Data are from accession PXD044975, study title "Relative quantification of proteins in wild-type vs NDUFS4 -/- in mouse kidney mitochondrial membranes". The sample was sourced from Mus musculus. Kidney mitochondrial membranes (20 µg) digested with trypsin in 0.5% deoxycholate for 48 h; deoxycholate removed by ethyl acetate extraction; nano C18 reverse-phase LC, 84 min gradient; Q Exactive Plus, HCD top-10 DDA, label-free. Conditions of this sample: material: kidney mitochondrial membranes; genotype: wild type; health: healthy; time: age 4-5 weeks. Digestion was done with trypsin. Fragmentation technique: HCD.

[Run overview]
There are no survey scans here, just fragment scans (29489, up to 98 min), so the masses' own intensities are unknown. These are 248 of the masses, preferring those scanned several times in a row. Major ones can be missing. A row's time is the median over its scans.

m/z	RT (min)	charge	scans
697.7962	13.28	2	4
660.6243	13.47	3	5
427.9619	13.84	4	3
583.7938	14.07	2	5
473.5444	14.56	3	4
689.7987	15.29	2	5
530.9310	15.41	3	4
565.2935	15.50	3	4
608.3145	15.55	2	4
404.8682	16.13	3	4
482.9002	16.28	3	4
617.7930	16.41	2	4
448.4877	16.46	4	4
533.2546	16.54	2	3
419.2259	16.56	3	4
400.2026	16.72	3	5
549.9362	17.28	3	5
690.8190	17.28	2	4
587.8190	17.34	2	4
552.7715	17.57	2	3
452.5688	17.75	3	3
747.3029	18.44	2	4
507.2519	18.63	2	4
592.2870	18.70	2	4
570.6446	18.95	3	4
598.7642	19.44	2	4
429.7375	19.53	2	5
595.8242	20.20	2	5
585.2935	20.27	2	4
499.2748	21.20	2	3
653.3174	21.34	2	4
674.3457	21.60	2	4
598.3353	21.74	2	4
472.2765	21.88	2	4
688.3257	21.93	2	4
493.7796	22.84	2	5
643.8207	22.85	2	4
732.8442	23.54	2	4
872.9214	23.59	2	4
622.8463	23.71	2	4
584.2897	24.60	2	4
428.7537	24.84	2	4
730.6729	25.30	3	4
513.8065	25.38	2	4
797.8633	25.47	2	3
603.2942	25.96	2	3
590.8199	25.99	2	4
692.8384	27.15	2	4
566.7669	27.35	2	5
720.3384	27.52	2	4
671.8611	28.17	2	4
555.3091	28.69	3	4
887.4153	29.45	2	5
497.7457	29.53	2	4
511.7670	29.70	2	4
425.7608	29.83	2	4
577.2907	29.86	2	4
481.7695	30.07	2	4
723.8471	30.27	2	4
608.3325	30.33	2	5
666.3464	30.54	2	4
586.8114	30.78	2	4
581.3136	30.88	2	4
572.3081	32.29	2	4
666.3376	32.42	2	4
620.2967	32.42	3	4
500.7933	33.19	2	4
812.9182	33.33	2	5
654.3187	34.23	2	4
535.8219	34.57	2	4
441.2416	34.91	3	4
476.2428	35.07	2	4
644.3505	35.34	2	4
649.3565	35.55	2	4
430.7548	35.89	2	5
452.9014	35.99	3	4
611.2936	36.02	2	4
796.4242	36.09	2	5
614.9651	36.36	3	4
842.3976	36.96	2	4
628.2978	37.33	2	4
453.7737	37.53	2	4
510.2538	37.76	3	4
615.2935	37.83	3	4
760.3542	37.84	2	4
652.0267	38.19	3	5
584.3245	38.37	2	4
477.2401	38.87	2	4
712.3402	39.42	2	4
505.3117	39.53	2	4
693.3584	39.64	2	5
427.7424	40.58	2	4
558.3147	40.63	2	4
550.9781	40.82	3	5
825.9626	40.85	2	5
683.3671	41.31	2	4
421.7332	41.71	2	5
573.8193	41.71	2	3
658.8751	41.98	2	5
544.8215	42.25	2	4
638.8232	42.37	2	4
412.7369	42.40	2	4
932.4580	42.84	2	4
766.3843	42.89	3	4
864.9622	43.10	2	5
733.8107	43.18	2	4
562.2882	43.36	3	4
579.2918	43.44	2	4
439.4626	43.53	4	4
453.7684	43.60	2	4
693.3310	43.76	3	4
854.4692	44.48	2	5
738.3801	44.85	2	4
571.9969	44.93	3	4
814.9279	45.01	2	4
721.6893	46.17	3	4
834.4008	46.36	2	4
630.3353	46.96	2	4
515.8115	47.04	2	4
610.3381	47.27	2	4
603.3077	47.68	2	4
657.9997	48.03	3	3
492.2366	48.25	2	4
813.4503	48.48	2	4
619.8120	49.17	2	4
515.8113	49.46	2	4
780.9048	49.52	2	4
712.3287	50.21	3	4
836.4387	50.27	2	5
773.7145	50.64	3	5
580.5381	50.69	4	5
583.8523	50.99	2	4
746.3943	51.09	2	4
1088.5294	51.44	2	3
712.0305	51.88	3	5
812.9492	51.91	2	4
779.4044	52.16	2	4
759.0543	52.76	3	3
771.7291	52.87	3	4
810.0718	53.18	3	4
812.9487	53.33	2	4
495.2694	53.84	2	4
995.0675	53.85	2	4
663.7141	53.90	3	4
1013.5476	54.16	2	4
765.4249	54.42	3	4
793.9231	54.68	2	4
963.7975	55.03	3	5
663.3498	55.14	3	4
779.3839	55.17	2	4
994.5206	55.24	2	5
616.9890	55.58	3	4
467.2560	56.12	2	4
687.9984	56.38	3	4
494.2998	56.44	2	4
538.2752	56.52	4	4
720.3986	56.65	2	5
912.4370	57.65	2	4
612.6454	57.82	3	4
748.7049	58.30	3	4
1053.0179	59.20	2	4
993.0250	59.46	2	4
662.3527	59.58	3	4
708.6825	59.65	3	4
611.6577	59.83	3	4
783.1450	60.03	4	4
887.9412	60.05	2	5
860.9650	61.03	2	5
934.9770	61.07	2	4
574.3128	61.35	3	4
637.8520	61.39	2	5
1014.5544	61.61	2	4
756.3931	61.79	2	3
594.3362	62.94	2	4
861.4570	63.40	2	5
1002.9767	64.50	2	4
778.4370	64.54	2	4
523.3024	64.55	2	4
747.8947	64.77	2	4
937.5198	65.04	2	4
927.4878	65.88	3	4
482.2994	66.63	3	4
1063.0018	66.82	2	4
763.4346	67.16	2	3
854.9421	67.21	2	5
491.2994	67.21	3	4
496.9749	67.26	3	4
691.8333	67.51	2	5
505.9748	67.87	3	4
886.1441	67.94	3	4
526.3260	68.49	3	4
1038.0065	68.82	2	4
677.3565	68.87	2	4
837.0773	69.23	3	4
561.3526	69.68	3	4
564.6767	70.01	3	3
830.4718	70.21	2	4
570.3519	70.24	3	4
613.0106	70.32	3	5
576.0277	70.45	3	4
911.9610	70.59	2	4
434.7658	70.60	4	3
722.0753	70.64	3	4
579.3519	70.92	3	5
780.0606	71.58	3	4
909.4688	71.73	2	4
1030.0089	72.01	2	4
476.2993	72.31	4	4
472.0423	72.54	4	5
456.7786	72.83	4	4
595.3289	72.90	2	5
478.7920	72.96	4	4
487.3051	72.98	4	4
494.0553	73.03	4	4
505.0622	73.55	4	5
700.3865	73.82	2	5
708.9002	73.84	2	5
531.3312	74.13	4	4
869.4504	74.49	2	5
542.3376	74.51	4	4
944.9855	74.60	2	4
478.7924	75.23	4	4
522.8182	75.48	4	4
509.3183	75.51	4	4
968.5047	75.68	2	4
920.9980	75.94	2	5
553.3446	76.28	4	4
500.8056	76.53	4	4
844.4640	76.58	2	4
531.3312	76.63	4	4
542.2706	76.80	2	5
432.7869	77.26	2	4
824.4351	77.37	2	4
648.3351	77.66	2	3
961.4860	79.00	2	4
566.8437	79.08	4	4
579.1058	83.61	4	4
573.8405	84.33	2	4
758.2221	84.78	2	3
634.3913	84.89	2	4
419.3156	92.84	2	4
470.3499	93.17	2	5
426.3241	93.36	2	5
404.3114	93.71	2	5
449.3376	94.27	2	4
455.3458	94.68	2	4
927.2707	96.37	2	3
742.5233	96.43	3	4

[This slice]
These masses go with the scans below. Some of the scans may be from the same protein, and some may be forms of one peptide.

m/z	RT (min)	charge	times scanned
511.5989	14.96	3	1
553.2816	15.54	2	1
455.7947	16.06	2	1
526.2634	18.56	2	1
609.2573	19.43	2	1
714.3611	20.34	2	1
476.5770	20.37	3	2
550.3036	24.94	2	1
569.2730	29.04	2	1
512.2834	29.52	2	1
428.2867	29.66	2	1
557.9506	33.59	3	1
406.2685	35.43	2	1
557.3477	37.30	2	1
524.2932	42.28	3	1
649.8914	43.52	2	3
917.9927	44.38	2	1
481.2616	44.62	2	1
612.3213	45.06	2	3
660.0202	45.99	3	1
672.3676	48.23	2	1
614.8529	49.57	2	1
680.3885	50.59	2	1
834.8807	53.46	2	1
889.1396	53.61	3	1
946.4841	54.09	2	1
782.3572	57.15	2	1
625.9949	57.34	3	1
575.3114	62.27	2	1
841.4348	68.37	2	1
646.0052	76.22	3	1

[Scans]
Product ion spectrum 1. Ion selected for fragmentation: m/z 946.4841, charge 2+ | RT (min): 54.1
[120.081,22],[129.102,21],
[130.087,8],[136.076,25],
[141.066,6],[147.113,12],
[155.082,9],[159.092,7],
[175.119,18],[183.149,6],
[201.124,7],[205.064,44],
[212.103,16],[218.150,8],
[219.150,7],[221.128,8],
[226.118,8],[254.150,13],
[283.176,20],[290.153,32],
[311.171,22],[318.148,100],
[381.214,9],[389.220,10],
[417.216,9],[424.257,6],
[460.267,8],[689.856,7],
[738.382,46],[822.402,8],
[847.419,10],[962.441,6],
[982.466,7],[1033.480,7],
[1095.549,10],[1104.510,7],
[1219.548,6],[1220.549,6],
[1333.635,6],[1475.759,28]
Peak assignments: y1 = 147.113, y2 = 218.150, y3 = 381.214, y12(2+) = 689.856, y13 = 1475.759, y13(2+) = 738.382, b2 = 205.064, b3 = 318.148, b4 = 417.216, y1-18 = 129.102, y1-17 = 130.087, y2-17 = 201.124, b2-64 = 141.066, b3-64 = 254.150, a3 = 290.153, a4 = 389.220, int. PG = 155.082, imm Y = 136.076
Potential peptides:
1. M[+15.9949]GLVPPGTQMEQLLYAK: fairly confident

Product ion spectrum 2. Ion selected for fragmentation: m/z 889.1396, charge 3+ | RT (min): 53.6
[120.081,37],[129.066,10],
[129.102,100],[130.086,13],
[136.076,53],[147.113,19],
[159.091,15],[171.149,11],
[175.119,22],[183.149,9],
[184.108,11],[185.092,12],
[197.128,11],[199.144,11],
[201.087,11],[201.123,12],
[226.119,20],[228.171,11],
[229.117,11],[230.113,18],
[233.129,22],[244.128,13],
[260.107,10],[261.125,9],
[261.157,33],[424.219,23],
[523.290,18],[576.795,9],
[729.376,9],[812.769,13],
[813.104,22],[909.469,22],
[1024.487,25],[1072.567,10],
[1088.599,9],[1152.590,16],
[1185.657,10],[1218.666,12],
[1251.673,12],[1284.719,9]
Peak assignments: y1 = 147.113, y2 = 261.157, y3 = 424.219, y4 = 523.290, y8 = 909.469, y9 = 1024.487, y10 = 1152.590, y10(2+) = 576.795, y11 = 1251.673, y20(2+) = 1088.599, y22(2+) = 1218.666, y22(3+) = 812.769, b2 = 129.066, b3 = 230.113, y1-18 = 129.102, y1-17 = 130.086, y2-17 = 244.128, int. DL-28 = 201.123, int. VK = 228.171, int. DL = 229.117, int. PY-28 = 233.129, int. PY = 261.125, imm Y = 136.076, y22(3+) M+1 = 813.104
Potential peptides:
1. GATPYGGVKLEDLIVKDGLTDVYNK: fairly confident

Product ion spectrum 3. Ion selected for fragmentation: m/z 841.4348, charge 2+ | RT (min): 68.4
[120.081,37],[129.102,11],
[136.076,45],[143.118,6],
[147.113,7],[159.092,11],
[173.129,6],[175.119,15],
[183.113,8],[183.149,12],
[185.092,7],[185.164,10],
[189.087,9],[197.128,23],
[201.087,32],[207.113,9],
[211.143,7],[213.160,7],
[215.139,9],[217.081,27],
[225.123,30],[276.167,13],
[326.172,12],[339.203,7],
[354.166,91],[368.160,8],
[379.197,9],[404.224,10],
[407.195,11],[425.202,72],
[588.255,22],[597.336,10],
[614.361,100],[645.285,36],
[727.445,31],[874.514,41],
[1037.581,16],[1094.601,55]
Peak assignments: y1 = 175.119, y2 = 276.167, y3 = 404.224, y5 = 614.361, y6 = 727.445, y7 = 874.514, y8 = 1037.581, y9 = 1094.601, b2 = 225.123, b3 = 354.166, b4 = 425.202, b6 = 645.285, y5-17 = 597.336, b2-18 = 207.113, b4-18 = 407.195, a2 = 197.128, a3 = 326.172, int. LP-28 = 183.149, int. EA = 201.087, int. LP = 211.143, int. PIQ = 339.203, int. GYF = 368.160, imm F = 120.081, imm Y = 136.076
Potential peptides:
1. [-17.0265]-QLEAYGYFLPIQTR: confident

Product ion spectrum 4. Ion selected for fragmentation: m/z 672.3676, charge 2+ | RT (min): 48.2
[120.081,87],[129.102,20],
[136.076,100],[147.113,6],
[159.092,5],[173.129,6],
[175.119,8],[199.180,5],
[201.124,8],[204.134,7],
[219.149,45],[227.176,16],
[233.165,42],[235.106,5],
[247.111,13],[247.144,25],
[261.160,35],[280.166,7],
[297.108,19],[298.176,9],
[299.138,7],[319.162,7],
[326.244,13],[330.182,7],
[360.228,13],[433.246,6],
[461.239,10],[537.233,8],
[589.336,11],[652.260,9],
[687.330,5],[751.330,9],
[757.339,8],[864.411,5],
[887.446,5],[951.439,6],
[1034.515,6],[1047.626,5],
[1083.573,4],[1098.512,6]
Peak assignments: y2 = 297.108, y6 = 757.339, y9 = 1083.573, b2 = 261.160, b3 = 360.228, b9 = 1047.626, a2 = 233.165, int. SL-28 = 173.129, int. SL = 201.124, int. FV-28 = 219.149, int. FV = 247.144, int. PSL-18 = 280.166, int. PSL = 298.176, int. PSLY = 461.239, imm F = 120.081, imm Y = 136.076
Potential peptides:
1. LFVVKPSLYYD: tentative

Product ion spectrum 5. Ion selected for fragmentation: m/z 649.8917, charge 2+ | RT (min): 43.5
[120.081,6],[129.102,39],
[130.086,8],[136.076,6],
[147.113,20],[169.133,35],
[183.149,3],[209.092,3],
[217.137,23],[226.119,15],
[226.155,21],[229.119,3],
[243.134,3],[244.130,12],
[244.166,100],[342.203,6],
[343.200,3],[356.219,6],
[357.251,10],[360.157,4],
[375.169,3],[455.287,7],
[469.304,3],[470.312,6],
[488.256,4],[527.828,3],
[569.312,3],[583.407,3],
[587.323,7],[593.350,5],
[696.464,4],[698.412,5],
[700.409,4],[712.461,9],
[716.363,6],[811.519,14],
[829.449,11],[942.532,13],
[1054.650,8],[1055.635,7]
Peak assignments: y1 = 147.113, y2 = 244.166, y3 = 357.251, y6 = 712.461, y8(2+) = 470.312, y9 = 1054.650, y9(2+) = 527.828, y10(2+) = 593.350, b3 = 360.157, b4 = 488.256, b5 = 587.323, b6 = 716.363, b7 = 829.449, b8 = 942.532, y1-18 = 129.102, y1-17 = 130.086, y2-18 = 226.155, b5-18 = 569.312, a2 = 217.137, int. VE = 229.119, int. EL = 243.134, int. DK = 244.130, int. VEL = 342.203, int. DKV = 343.200, int. ELL = 356.219, int. MDK = 375.169, int. VELL = 455.287, int. ELLL = 469.304
Potential peptides:
1. LMDKVELLLPK: confident

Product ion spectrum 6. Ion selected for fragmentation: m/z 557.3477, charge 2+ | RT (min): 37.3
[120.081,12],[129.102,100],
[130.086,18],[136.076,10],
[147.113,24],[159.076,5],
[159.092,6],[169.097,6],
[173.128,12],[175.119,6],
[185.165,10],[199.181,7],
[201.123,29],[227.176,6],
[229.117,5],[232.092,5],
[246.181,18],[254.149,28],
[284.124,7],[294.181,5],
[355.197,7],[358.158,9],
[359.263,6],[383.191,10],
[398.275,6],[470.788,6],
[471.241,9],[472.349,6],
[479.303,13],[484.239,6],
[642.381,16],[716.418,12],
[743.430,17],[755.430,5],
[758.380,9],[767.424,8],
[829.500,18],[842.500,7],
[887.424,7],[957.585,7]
Peak assignments: y1 = 147.113, y2 = 246.181, y3 = 359.263, y4 = 472.349, y6 = 716.418, y7 = 829.500, y8(2+) = 479.303, b4 = 398.275, b7 = 755.430, y1-17 = 130.086, y8-17(2+) = 470.788, a2 = 129.102, int. LI-28 = 199.181, int. DL-28 = 201.123, int. LI = 227.176, int. DL = 229.117, int. LED = 358.158, int. LEDL = 471.241
Potential peptides:
1. GVKLEDLIVK: confident

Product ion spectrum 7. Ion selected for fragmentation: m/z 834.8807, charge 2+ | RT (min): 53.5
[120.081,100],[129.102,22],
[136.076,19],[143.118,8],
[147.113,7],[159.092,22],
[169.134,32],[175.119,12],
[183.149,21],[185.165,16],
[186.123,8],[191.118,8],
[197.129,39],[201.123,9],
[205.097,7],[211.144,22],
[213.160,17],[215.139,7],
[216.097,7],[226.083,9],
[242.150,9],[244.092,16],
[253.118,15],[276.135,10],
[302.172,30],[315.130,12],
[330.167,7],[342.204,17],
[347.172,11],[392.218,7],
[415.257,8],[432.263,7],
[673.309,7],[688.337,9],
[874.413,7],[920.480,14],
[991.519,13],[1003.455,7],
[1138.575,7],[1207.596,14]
Peak assignments: y2 = 253.118, b6 = 688.337, b7 = 874.413, b8 = 1003.455, b11(2+) = 673.309, int. NEA = 315.130, imm F = 120.081, imm W = 159.092
Potential peptides:
1. KEDIAMWEVNEAFS: fairly confident

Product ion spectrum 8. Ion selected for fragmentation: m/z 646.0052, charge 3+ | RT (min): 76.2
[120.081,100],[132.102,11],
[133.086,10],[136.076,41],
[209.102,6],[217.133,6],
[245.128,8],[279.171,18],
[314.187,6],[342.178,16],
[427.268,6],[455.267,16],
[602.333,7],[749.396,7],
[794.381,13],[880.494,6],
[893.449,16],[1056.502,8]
Peak assignments: y1 = 132.102, y2 = 279.171, y7 = 880.494, b2 = 209.102, b7 = 794.381, b8 = 893.449, b9 = 1056.502, int. PF-28 = 217.133, int. PF = 245.128, int. PPF = 342.178, int. PPFL = 455.267, int. PPFLF = 602.333, int. PPFLFF = 749.396, imm F = 120.081, imm Y = 136.076
Potential peptides:
1. AHQNTLEVYPPFLFFL: fairly confident

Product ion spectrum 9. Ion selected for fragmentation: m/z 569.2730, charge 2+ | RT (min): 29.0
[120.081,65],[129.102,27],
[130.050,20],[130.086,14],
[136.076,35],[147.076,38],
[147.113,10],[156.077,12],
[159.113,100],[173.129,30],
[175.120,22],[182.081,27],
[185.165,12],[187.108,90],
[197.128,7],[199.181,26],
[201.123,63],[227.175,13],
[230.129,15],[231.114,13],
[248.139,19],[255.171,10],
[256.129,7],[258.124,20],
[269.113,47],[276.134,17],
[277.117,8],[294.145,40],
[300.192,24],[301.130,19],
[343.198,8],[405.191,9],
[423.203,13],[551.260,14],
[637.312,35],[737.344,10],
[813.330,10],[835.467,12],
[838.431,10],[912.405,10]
Peak assignments: y1 = 175.120, y5 = 637.312, imm Y = 136.076
Potential peptides:
1. SGENIPMAYR: tentative

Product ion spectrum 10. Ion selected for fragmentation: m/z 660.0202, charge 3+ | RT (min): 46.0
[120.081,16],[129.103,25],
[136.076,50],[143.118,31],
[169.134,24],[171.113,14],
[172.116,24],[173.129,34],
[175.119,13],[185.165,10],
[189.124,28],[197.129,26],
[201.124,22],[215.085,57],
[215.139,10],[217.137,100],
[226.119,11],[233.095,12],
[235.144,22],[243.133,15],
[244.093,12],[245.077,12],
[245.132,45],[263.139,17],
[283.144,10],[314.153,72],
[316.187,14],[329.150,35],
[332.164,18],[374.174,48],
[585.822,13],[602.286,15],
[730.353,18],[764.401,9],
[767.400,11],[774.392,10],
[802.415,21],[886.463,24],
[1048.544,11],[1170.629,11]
Peak assignments: y2 = 189.124, b2 = 245.132, b3 = 374.174, b5 = 602.286, b15(2+) = 802.415, y2-18 = 171.113, b17-18(2+) = 886.463, a2 = 217.137
Potential peptides:
1. MLEIDPQKVNIHGGAVSLG: fairly confident

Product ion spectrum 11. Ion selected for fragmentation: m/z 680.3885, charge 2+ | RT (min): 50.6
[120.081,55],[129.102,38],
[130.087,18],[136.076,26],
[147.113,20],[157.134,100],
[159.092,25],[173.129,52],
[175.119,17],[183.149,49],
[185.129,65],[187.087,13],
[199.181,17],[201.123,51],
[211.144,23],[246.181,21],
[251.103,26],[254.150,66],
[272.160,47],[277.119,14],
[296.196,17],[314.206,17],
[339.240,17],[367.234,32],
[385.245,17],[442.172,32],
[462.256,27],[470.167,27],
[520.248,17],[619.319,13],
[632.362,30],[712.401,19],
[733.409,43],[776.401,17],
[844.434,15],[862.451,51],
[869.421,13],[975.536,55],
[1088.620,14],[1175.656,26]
Peak assignments: y1 = 147.113, y2 = 246.181, y4 = 462.256, y6 = 632.362, y7 = 733.409, y8 = 862.451, y9 = 975.536, y10 = 1088.620, y11 = 1175.656, b2 = 185.129, b3 = 272.160, b4 = 385.245, y1-18 = 129.102, y1-17 = 130.087, y8-18 = 844.434, b3-18 = 254.150, b4-18 = 367.234, a2 = 157.134, int. LS-28 = 173.129, int. LS = 201.123, int. LSL-18 = 296.196, int. LSL = 314.206
Potential peptides:
1. ALSLLETGLSEVK: confident

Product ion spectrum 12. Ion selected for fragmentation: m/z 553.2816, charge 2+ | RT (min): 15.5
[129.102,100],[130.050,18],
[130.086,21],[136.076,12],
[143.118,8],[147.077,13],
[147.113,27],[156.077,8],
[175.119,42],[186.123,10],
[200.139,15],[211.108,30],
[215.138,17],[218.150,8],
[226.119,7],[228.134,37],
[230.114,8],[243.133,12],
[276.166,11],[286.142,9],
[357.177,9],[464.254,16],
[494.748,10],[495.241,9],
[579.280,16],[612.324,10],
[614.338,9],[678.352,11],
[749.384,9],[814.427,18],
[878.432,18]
Peak assignments: y1 = 147.113, y4 = 464.254, y5 = 579.280, y6 = 678.352, y7 = 749.384, y8 = 878.432, b2 = 228.134, b3 = 357.177, y1-18 = 129.102, y1-17 = 130.086, y8-64 = 814.427, b2-17 = 211.108, a2 = 200.139, int. AVD = 286.142
Potential peptides:
1. VQEAVDAM[+15.9949]VK: confident

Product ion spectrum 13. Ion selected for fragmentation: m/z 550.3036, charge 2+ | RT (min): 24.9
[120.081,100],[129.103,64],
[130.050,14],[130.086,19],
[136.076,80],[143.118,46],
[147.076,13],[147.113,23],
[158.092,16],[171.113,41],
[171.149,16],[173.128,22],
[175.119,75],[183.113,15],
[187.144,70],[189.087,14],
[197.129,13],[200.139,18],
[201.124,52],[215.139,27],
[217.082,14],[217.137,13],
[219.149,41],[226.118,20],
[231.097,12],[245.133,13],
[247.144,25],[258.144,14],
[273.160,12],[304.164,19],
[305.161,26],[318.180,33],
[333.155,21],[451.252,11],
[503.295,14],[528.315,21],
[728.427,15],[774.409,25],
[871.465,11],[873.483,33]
Peak assignments: y1 = 147.113, y5 = 528.315, y7 = 728.427, y1-18 = 129.103, y1-17 = 130.086, y2-17 = 258.144, a2 = 231.097
Potential peptides:
1. EEITVGPVQK: leaning

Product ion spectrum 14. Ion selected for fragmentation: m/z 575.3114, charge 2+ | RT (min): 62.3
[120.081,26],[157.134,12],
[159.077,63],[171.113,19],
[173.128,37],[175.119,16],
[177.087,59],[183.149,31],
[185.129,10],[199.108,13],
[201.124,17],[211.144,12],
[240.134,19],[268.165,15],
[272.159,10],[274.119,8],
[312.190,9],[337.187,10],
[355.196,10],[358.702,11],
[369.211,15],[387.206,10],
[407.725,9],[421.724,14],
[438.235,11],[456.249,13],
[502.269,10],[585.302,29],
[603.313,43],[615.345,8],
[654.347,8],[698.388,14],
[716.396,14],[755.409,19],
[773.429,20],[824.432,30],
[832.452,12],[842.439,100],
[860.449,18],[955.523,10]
Peak assignments: y2 = 177.087, b2 = 199.108, b3 = 312.190, b4 = 369.211, b5 = 456.249, b6 = 603.313, b7 = 716.396, b9 = 860.449, y2-18 = 159.077, y3-18 = 272.159, b5-18 = 438.235, b6-18 = 585.302, b7-18 = 698.388, b8-18 = 755.409, b9-18 = 842.439, b10-18 = 955.523, a2 = 171.113, a9 = 832.452, int. LA-28 = 157.134, int. SL-28 = 173.128, int. PI-28 = 183.149, int. LA = 185.129, int. SL = 201.124, int. PI = 211.144, int. PIG = 268.165, int. PIGS = 355.196, int. PIGSF = 502.269, int. PIGSFL = 615.345, imm F = 120.081
Potential peptides:
1. TPIGSFLGSLAS: confident

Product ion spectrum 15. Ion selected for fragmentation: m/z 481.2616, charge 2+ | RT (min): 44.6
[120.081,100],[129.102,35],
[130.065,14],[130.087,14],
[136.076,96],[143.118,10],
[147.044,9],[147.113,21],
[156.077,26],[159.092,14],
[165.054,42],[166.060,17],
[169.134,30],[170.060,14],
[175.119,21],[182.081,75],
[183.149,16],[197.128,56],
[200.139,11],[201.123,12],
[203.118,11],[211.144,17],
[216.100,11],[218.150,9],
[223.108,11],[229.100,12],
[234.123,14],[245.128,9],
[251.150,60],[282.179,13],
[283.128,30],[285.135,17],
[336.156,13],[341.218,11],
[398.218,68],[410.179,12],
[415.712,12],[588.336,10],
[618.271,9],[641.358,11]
Peak assignments: y1 = 182.081, y2 = 283.128, b2 = 251.150, b3 = 398.218, y3-18 = 336.156, y7-18(2+) = 415.712, int. PL-28 = 183.149, int. PL = 211.144, int. FP = 245.128, int. PLA = 282.179, int. HF = 285.135, imm F = 120.081, imm Y = 136.076
Potential peptides:
1. IHFPLATY: fairly confident

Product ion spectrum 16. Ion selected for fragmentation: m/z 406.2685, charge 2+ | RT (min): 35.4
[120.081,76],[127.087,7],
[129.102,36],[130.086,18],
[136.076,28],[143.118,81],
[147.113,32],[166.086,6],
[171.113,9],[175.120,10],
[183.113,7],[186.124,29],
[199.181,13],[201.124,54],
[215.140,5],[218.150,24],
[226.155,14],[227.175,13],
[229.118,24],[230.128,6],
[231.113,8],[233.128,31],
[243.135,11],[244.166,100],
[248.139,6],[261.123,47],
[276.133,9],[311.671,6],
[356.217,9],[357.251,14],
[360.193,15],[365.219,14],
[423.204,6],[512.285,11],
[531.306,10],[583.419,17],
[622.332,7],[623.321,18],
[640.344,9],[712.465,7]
Against scan 5, this peptide measures about 487.25 Da lighter. The peaks in common include that scan's y1, y2, y3 and y6. Moved by the same mass: that scan's b6 to 229.118 (b2 here).
Peak assignments: y1 = 147.113, y2 = 244.166, y3 = 357.251, y5 = 583.419, y6 = 712.465, b2 = 229.118, y1-18 = 129.102, y1-17 = 130.086, y2-18 = 226.155, a2 = 201.124, int. ELL = 356.217
Potential peptides:
1. VELLLPK: confident

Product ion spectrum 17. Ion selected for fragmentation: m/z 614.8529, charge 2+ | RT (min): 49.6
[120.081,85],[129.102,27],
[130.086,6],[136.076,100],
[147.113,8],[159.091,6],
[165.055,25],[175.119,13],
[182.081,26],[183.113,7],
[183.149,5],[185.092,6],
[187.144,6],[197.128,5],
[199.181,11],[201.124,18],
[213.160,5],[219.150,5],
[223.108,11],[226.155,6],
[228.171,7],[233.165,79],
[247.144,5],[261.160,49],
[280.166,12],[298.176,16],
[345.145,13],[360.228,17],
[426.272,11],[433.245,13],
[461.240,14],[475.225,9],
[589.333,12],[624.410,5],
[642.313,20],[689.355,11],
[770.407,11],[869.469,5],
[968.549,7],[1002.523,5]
Peak assignments: y1 = 182.081, y2 = 345.145, y5 = 642.313, y6 = 770.407, y7 = 869.469, y8 = 968.549, b2 = 261.160, b3 = 360.228, a2 = 233.165, int. SL-18 = 183.113, int. PS = 185.092, int. SL = 201.124, int. FV-28 = 219.150, int. KP = 226.155, int. VK = 228.171, int. FV = 247.144, int. PSL-18 = 280.166, int. PSL = 298.176, int. KPSL = 426.272, int. PSLY = 461.240, imm F = 120.081, imm Y = 136.076
Potential peptides:
1. LFVVKPSLYY: confident

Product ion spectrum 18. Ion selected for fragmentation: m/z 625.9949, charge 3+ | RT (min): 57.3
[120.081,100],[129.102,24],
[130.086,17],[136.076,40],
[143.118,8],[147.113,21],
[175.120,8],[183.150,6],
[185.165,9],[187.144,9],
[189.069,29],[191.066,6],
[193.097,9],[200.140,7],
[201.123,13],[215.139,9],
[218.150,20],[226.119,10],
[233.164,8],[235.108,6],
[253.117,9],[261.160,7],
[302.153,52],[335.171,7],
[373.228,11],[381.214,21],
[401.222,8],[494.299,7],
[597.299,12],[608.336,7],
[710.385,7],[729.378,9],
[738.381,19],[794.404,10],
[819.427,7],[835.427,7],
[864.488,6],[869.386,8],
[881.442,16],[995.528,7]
Against scan 1, the neutral mass is about 15.99 Da lighter. Recurring here: scan 1's y1, y2, y3 and y13(2+). Moved by the same mass: that scan's b2 to 189.069, b3 to 302.153, b4 to 401.222.
Peak assignments: y1 = 147.113, y2 = 218.150, y3 = 381.214, y4 = 494.299, y7 = 864.488, y8 = 995.528, y13(2+) = 738.381, b2 = 189.069, b3 = 302.153, b4 = 401.222, y1-18 = 129.102, y1-17 = 130.086, y2-18 = 200.140, y2-17 = 201.123, y13-18(2+) = 729.378, a4 = 373.228, int. YA = 235.108, imm Y = 136.076
Potential peptides:
1. MGLVPPGTQMEQLLYAK: confident

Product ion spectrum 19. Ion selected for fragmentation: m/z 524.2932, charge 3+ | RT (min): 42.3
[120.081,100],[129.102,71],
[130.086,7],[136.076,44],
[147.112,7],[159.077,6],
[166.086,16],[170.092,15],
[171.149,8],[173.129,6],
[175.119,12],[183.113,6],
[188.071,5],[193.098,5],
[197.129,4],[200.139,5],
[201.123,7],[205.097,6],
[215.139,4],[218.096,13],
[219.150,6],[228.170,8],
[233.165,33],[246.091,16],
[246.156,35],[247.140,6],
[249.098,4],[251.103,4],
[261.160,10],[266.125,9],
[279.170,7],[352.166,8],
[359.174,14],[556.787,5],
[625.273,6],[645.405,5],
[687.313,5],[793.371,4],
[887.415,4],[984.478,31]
Against scan 17, this peptide measures about 342.17 Da heavier. The peaks in common include that scan's b2. Moved by the same mass: that scan's y2 to 687.313 (y5 here), y5 to 984.478 (y8 here).
Peak assignments: y1 = 175.119, y2 = 246.156, y5 = 687.313, y8 = 984.478, y9(2+) = 556.787, b2 = 261.160, a2 = 233.165, int. SL-28 = 173.129, int. SL-18 = 183.113, int. SL = 201.123, int. VK = 228.170, imm F = 120.081, imm Y = 136.076
Potential peptides:
1. LFVVKPSLYYDAR: confident

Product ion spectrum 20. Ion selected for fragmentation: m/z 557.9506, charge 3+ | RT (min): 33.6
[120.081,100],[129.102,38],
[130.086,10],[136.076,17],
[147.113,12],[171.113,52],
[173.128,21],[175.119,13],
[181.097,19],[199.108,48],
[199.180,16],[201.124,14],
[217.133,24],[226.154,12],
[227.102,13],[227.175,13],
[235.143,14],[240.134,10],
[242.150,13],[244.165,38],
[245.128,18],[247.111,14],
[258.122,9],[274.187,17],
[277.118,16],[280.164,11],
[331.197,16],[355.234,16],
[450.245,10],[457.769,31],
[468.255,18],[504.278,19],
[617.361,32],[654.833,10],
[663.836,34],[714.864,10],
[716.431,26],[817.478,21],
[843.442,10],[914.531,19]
Peak assignments: y1 = 147.113, y2 = 244.165, y3 = 331.197, y4 = 468.255, y7 = 843.442, y11(2+) = 663.836, b2 = 245.128, y1-18 = 129.102, y1-17 = 130.086, y2-18 = 226.154, y4-18 = 450.245, y11-18(2+) = 654.833, a2 = 217.133, imm F = 120.081
Potential peptides:
1. FPTPEKEFIDHSPK: confident

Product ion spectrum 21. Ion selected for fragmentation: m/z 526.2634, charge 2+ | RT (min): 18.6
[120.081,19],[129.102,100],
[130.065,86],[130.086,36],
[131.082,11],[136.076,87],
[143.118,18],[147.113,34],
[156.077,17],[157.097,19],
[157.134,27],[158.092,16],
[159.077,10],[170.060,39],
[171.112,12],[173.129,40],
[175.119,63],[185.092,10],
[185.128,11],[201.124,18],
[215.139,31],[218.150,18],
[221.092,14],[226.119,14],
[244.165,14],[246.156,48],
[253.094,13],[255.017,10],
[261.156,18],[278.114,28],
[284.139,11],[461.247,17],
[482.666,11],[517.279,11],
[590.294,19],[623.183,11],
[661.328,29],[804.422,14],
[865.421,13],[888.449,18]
Peak assignments: y1 = 175.119, y4 = 461.247, y5 = 590.294, y6 = 661.328, y9 = 888.449, b2 = 221.092, b3 = 278.114, y1-17 = 158.092, imm Y = 136.076
Potential peptides:
1. YGGLAEASQR: confident

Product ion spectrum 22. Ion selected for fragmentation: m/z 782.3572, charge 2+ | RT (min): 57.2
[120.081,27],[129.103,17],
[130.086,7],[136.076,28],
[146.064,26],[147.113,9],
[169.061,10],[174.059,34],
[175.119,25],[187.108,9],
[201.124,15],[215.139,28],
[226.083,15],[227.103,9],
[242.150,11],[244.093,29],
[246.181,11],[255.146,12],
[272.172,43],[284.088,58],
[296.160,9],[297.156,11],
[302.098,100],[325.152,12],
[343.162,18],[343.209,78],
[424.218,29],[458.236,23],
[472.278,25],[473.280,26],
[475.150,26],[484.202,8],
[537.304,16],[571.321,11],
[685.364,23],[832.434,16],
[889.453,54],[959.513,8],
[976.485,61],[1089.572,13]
Peak assignments: y1 = 175.119, y2 = 272.172, y3 = 343.209, y4 = 458.236, y5 = 571.321, y6 = 685.364, y7 = 832.434, y8 = 889.453, y9 = 976.485, y10 = 1089.572, b1 = 174.059, b4 = 475.150, y2-17 = 255.146, a1 = 146.064, int. LS = 201.124, int. EGD-18 = 284.088, int. EGD = 302.098, int. NID = 343.162, imm F = 120.081
Potential peptides:
1. [+42.0106]-MEGDLSGFNIDAPR: confident

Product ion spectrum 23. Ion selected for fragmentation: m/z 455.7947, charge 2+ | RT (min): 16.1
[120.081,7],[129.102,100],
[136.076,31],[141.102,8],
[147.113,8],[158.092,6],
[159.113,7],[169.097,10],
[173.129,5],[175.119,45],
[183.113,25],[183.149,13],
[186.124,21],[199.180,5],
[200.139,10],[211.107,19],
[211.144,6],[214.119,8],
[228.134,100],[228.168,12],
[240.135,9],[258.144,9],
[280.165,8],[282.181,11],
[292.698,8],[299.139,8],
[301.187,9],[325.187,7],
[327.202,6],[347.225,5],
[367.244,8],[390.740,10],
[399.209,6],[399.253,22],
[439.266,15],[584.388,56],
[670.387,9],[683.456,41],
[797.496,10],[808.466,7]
Peak assignments: y1 = 175.119, y5 = 584.388, y5(2+) = 292.698, y6 = 683.456, y7 = 797.496, y7(2+) = 399.253, b2 = 228.134, b3 = 327.202, y1-17 = 158.092, y4-17 = 439.266, y7-17(2+) = 390.740, b2-17 = 211.107, a2 = 200.139, int. PL-28 = 183.149, int. NV-28 = 186.124, int. PL = 211.144, int. NV = 214.119, int. PLA = 282.181
Potential peptides:
1. LNVKPLAR: confident

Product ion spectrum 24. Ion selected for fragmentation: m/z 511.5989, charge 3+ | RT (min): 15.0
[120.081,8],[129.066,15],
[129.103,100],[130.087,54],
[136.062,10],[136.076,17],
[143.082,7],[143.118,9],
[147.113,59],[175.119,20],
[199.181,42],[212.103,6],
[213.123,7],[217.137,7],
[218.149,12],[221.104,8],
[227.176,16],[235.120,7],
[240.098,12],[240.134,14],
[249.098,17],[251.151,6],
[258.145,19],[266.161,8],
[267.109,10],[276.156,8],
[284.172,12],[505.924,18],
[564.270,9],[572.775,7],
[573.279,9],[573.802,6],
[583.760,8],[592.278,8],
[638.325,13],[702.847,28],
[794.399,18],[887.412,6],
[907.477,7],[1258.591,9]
Peak assignments: y1 = 147.113, y2 = 276.156, y9(2+) = 573.802, y10(2+) = 638.325, y11(2+) = 702.847, b2 = 258.145, b9(2+) = 572.775, y1-18 = 129.103, y1-17 = 130.087, b2-18 = 240.134, b9-17(2+) = 564.270, parent-17(3+) = 505.924, b9(2+) M+1 = 573.279
Potential peptides:
1. KEETLREEELEK: confident

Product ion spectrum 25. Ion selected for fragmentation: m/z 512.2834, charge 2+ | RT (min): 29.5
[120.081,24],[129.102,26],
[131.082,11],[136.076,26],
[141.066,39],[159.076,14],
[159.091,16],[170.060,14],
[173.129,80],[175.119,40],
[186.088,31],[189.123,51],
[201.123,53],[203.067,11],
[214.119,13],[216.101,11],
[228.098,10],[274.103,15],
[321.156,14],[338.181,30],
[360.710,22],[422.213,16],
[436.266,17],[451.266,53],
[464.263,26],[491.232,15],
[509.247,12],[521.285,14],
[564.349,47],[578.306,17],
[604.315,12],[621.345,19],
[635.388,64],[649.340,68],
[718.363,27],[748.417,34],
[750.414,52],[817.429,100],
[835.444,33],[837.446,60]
Peak assignments: y2 = 189.123, b2 = 214.119, b4 = 464.263, b5 = 521.285, b6 = 578.306, b7 = 649.340, b8 = 748.417, b9 = 835.444, b9-18 = 817.429, a4 = 436.266, a7 = 621.345, int. GGA = 186.088, int. NIHG = 422.213
Potential peptides:
1. VNIHGGAVSLG: confident

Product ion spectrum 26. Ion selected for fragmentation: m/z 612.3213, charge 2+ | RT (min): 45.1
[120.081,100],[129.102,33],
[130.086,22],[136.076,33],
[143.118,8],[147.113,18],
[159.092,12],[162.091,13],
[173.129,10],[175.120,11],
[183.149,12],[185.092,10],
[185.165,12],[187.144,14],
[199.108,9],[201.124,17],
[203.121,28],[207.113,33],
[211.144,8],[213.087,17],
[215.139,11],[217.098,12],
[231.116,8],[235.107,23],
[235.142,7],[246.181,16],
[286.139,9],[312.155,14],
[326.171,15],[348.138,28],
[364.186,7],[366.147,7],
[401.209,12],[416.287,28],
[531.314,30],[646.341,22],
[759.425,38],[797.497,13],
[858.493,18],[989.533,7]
Peak assignments: -
Potential peptides: unidentified

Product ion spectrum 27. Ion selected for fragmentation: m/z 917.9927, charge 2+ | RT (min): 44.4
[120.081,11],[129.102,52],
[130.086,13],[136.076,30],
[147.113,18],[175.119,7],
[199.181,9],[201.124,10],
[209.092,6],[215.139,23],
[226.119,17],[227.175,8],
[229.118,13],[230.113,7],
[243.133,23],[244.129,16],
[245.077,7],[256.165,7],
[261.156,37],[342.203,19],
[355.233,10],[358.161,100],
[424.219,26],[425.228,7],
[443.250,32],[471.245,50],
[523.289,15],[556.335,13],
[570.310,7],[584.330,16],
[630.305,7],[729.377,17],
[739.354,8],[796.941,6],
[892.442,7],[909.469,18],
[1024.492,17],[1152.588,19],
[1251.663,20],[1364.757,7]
Compared with scan 2, the neutral mass is about 830.43 Da lighter. The peaks in common include scan 2's y1, y2, y3, y4, y8, y9, y10 and y11.
Peak assignments: y1 = 147.113, y2 = 261.156, y3 = 424.219, y4 = 523.289, y6 = 739.354, y8 = 909.469, y9 = 1024.492, y10 = 1152.588, y11 = 1251.663, y12 = 1364.757, b2 = 243.133, b3 = 358.161, b4 = 471.245, b5 = 584.330, y1-18 = 129.102, y1-17 = 130.086, y2-17 = 244.129, y8-17 = 892.442, a2 = 215.139, a4 = 443.250, a5 = 556.335, int. LI-28 = 199.181, int. DL-28 = 201.124, int. LI = 227.175, int. DL = 229.118, int. ED = 245.077, int. DLI = 342.203, imm Y = 136.076
Potential peptides:
1. LEDLIVKDGLTDVYNK: confident

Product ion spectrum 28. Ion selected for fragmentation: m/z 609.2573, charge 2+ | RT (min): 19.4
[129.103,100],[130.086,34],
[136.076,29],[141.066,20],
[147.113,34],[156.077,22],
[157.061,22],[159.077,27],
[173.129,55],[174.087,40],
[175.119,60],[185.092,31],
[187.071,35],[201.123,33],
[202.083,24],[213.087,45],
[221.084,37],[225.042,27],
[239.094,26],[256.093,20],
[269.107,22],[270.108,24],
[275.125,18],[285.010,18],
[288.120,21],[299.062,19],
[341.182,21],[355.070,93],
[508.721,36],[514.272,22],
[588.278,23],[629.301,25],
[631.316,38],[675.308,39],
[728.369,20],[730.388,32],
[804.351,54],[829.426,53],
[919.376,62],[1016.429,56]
Peak assignments: y1 = 175.119, y4 = 588.278, y5 = 675.308, y6 = 804.351, y7 = 919.376, y8 = 1016.429, y8(2+) = 508.721, b2 = 202.083, a2 = 174.087, imm Y = 136.076
Potential peptides:
1. NSPDESSYYR: confident

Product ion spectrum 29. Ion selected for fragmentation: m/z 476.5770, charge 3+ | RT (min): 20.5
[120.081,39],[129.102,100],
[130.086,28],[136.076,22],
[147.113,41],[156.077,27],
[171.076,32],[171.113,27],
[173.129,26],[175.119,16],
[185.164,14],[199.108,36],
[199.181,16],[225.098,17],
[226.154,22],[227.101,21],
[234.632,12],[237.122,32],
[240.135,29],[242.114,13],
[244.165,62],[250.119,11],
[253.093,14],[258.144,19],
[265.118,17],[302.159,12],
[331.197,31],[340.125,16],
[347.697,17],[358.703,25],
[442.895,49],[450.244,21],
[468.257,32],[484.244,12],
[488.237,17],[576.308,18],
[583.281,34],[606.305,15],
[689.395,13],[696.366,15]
Against scan 20, the neutral mass is about 244.12 Da lighter. Recurring here: that scan's y1, y2, y3 and y4.
Peak assignments: y1 = 147.113, y2 = 244.165, y3 = 331.197, y4 = 468.257, y4(2+) = 234.632, y5 = 583.281, y6 = 696.366, y11(3+) = 442.895, b2 = 199.108, y1-18 = 129.102, y1-17 = 130.086, y2-18 = 226.154, y4-18 = 450.244, y10-18(2+) = 606.305, a2 = 171.113, int. DHS = 340.125, imm F = 120.081
Potential peptides:
1. TPEKEFIDHSPK: confident

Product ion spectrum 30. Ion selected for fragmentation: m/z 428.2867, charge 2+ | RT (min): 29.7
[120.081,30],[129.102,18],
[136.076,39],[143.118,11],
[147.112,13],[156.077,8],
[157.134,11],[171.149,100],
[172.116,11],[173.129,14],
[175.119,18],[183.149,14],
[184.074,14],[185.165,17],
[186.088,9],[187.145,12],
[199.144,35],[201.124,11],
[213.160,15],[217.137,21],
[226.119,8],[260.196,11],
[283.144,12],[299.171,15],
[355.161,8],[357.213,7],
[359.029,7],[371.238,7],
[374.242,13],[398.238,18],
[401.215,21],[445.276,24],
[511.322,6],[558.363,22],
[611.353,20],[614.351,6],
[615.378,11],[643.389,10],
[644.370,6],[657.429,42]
Peak assignments: y1 = 147.112, y2 = 260.196, y3 = 374.242, y4 = 445.276, y5 = 558.363, y6 = 657.429, b2 = 199.144, y1-18 = 129.102, y3-17 = 357.213, a2 = 171.149, int. LAN = 299.171, int. VLAN = 398.238
Potential peptides:
1. VVVLANIK: confident

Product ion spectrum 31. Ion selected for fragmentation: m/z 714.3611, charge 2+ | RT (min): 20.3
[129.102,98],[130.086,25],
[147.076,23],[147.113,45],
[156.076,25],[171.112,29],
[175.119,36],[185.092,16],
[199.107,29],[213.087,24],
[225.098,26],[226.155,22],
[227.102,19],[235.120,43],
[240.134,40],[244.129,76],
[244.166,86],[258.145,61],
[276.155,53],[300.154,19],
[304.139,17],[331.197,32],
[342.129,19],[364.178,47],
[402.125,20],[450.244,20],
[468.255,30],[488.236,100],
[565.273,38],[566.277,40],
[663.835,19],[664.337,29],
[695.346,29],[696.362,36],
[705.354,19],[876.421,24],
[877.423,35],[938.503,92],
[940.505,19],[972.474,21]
Same neutral mass as scan 29, in a different charge state and at about the same time. Recurring here: scan 29's b2, y1, y2, y3, y4 and y6.
Peak assignments: y1 = 147.113, y2 = 244.166, y3 = 331.197, y4 = 468.255, y6 = 696.362, y8 = 972.474, y11(2+) = 663.835, b2 = 199.107, y1-18 = 129.102, y1-17 = 130.086, y2-18 = 226.155, y4-18 = 450.244, y5-18 = 565.273, a2 = 171.112, a3 = 300.154, parent-18(2+) = 705.354, y11(2+) M+1 = 664.337
Potential peptides:
1. TPEKEFIDHSPK: confident

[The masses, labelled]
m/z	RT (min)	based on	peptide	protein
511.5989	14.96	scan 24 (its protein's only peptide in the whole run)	KEETLREEELEK	Mrps25 (rests on one peptide)
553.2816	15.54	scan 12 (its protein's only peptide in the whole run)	VQEAVDAM[+15.9949]VK	Fam136a (rests on one peptide)
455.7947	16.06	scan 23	LNVKPLAR	Acat1
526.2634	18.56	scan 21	YGGLAEASQR	Mlycd
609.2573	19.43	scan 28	NSPDESSYYR	Sec23a (or a close relative)
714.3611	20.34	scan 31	TPEKEFIDHSPK	Ndufb5
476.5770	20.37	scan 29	TPEKEFIDHSPK	Ndufb5
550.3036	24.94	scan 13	EEITVGPVQK (uncertain)	Copb1, if the peptide is right
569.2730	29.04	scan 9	SGENIPMAYR (uncertain)	Tgm1, if the peptide is right
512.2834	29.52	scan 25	VNIHGGAVSLG	Acat1
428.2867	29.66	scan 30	VVVLANIK	Acat1
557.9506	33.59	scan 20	FPTPEKEFIDHSPK	Ndufb5
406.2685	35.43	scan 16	VELLLPK	Mpc2 (or a close relative)
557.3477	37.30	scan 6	GVKLEDLIVK	Acat1
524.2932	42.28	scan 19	LFVVKPSLYYDAR	Ndufb5
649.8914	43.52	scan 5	LMDKVELLLPK	Mpc2
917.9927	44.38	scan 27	LEDLIVKDGLTDVYNK	Acat1
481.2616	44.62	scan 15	IHFPLATY	Tuba1b (or a close relative)
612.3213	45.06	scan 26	unassigned	-
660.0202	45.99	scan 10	MLEIDPQKVNIHGGAVSLG	Acat1
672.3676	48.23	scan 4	LFVVKPSLYYD (only a guess)	Ndufb5, if the peptide is right
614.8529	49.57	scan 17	LFVVKPSLYY	Ndufb5
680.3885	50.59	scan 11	ALSLLETGLSEVK	Bsnd
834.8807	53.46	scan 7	KEDIAMWEVNEAFS	Acat1
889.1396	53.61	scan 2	GATPYGGVKLEDLIVKDGLTDVYNK	Acat1
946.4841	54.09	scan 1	M[+15.9949]GLVPPGTQMEQLLYAK	Sfxn2
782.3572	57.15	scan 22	[+42.0106]-MEGDLSGFNIDAPR	Sfxn2
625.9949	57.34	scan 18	MGLVPPGTQMEQLLYAK	Sfxn2
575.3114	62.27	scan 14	TPIGSFLGSLAS	Acat1
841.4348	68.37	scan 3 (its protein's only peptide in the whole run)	[-17.0265]-QLEAYGYFLPIQTR	Them7 (rests on one peptide)
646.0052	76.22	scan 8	AHQNTLEVYPPFLFFL	Mgst3

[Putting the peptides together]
- Scans 1, 18 and 22: 2 peptides of Sideroflexin-2 (Sfxn2, Q925N2). These scans cover residues 1-14 and 55-71 of its 322 residues.
- Scans 2, 6, 7, 10, 14, 23, 25, 27 and 30: 9 peptides of Acetyl-CoA acetyltransferase, mitochondrial (Acat1, Q8QZT1). These scans cover residues 47-58, 163-187, 301-308 and 341-381 of its 424 residues.
- Scans 5 and 16: 2 peptides of Mitochondrial pyruvate carrier 2 (Mpc2, Q9D023). These scans cover residues 16-26 of its 127 residues. 1 of the peptides could also come from a close relative.
- Scans 17, 19, 20, 29 and 31: 4 peptides of NADH dehydrogenase [ubiquinone] 1 beta subcomplex subunit 5, mitochondrial (Ndufb5, Q9CQH3). These scans cover residues 54-66 and 171-184 of its 189 residues. Scan 4 may belong here too.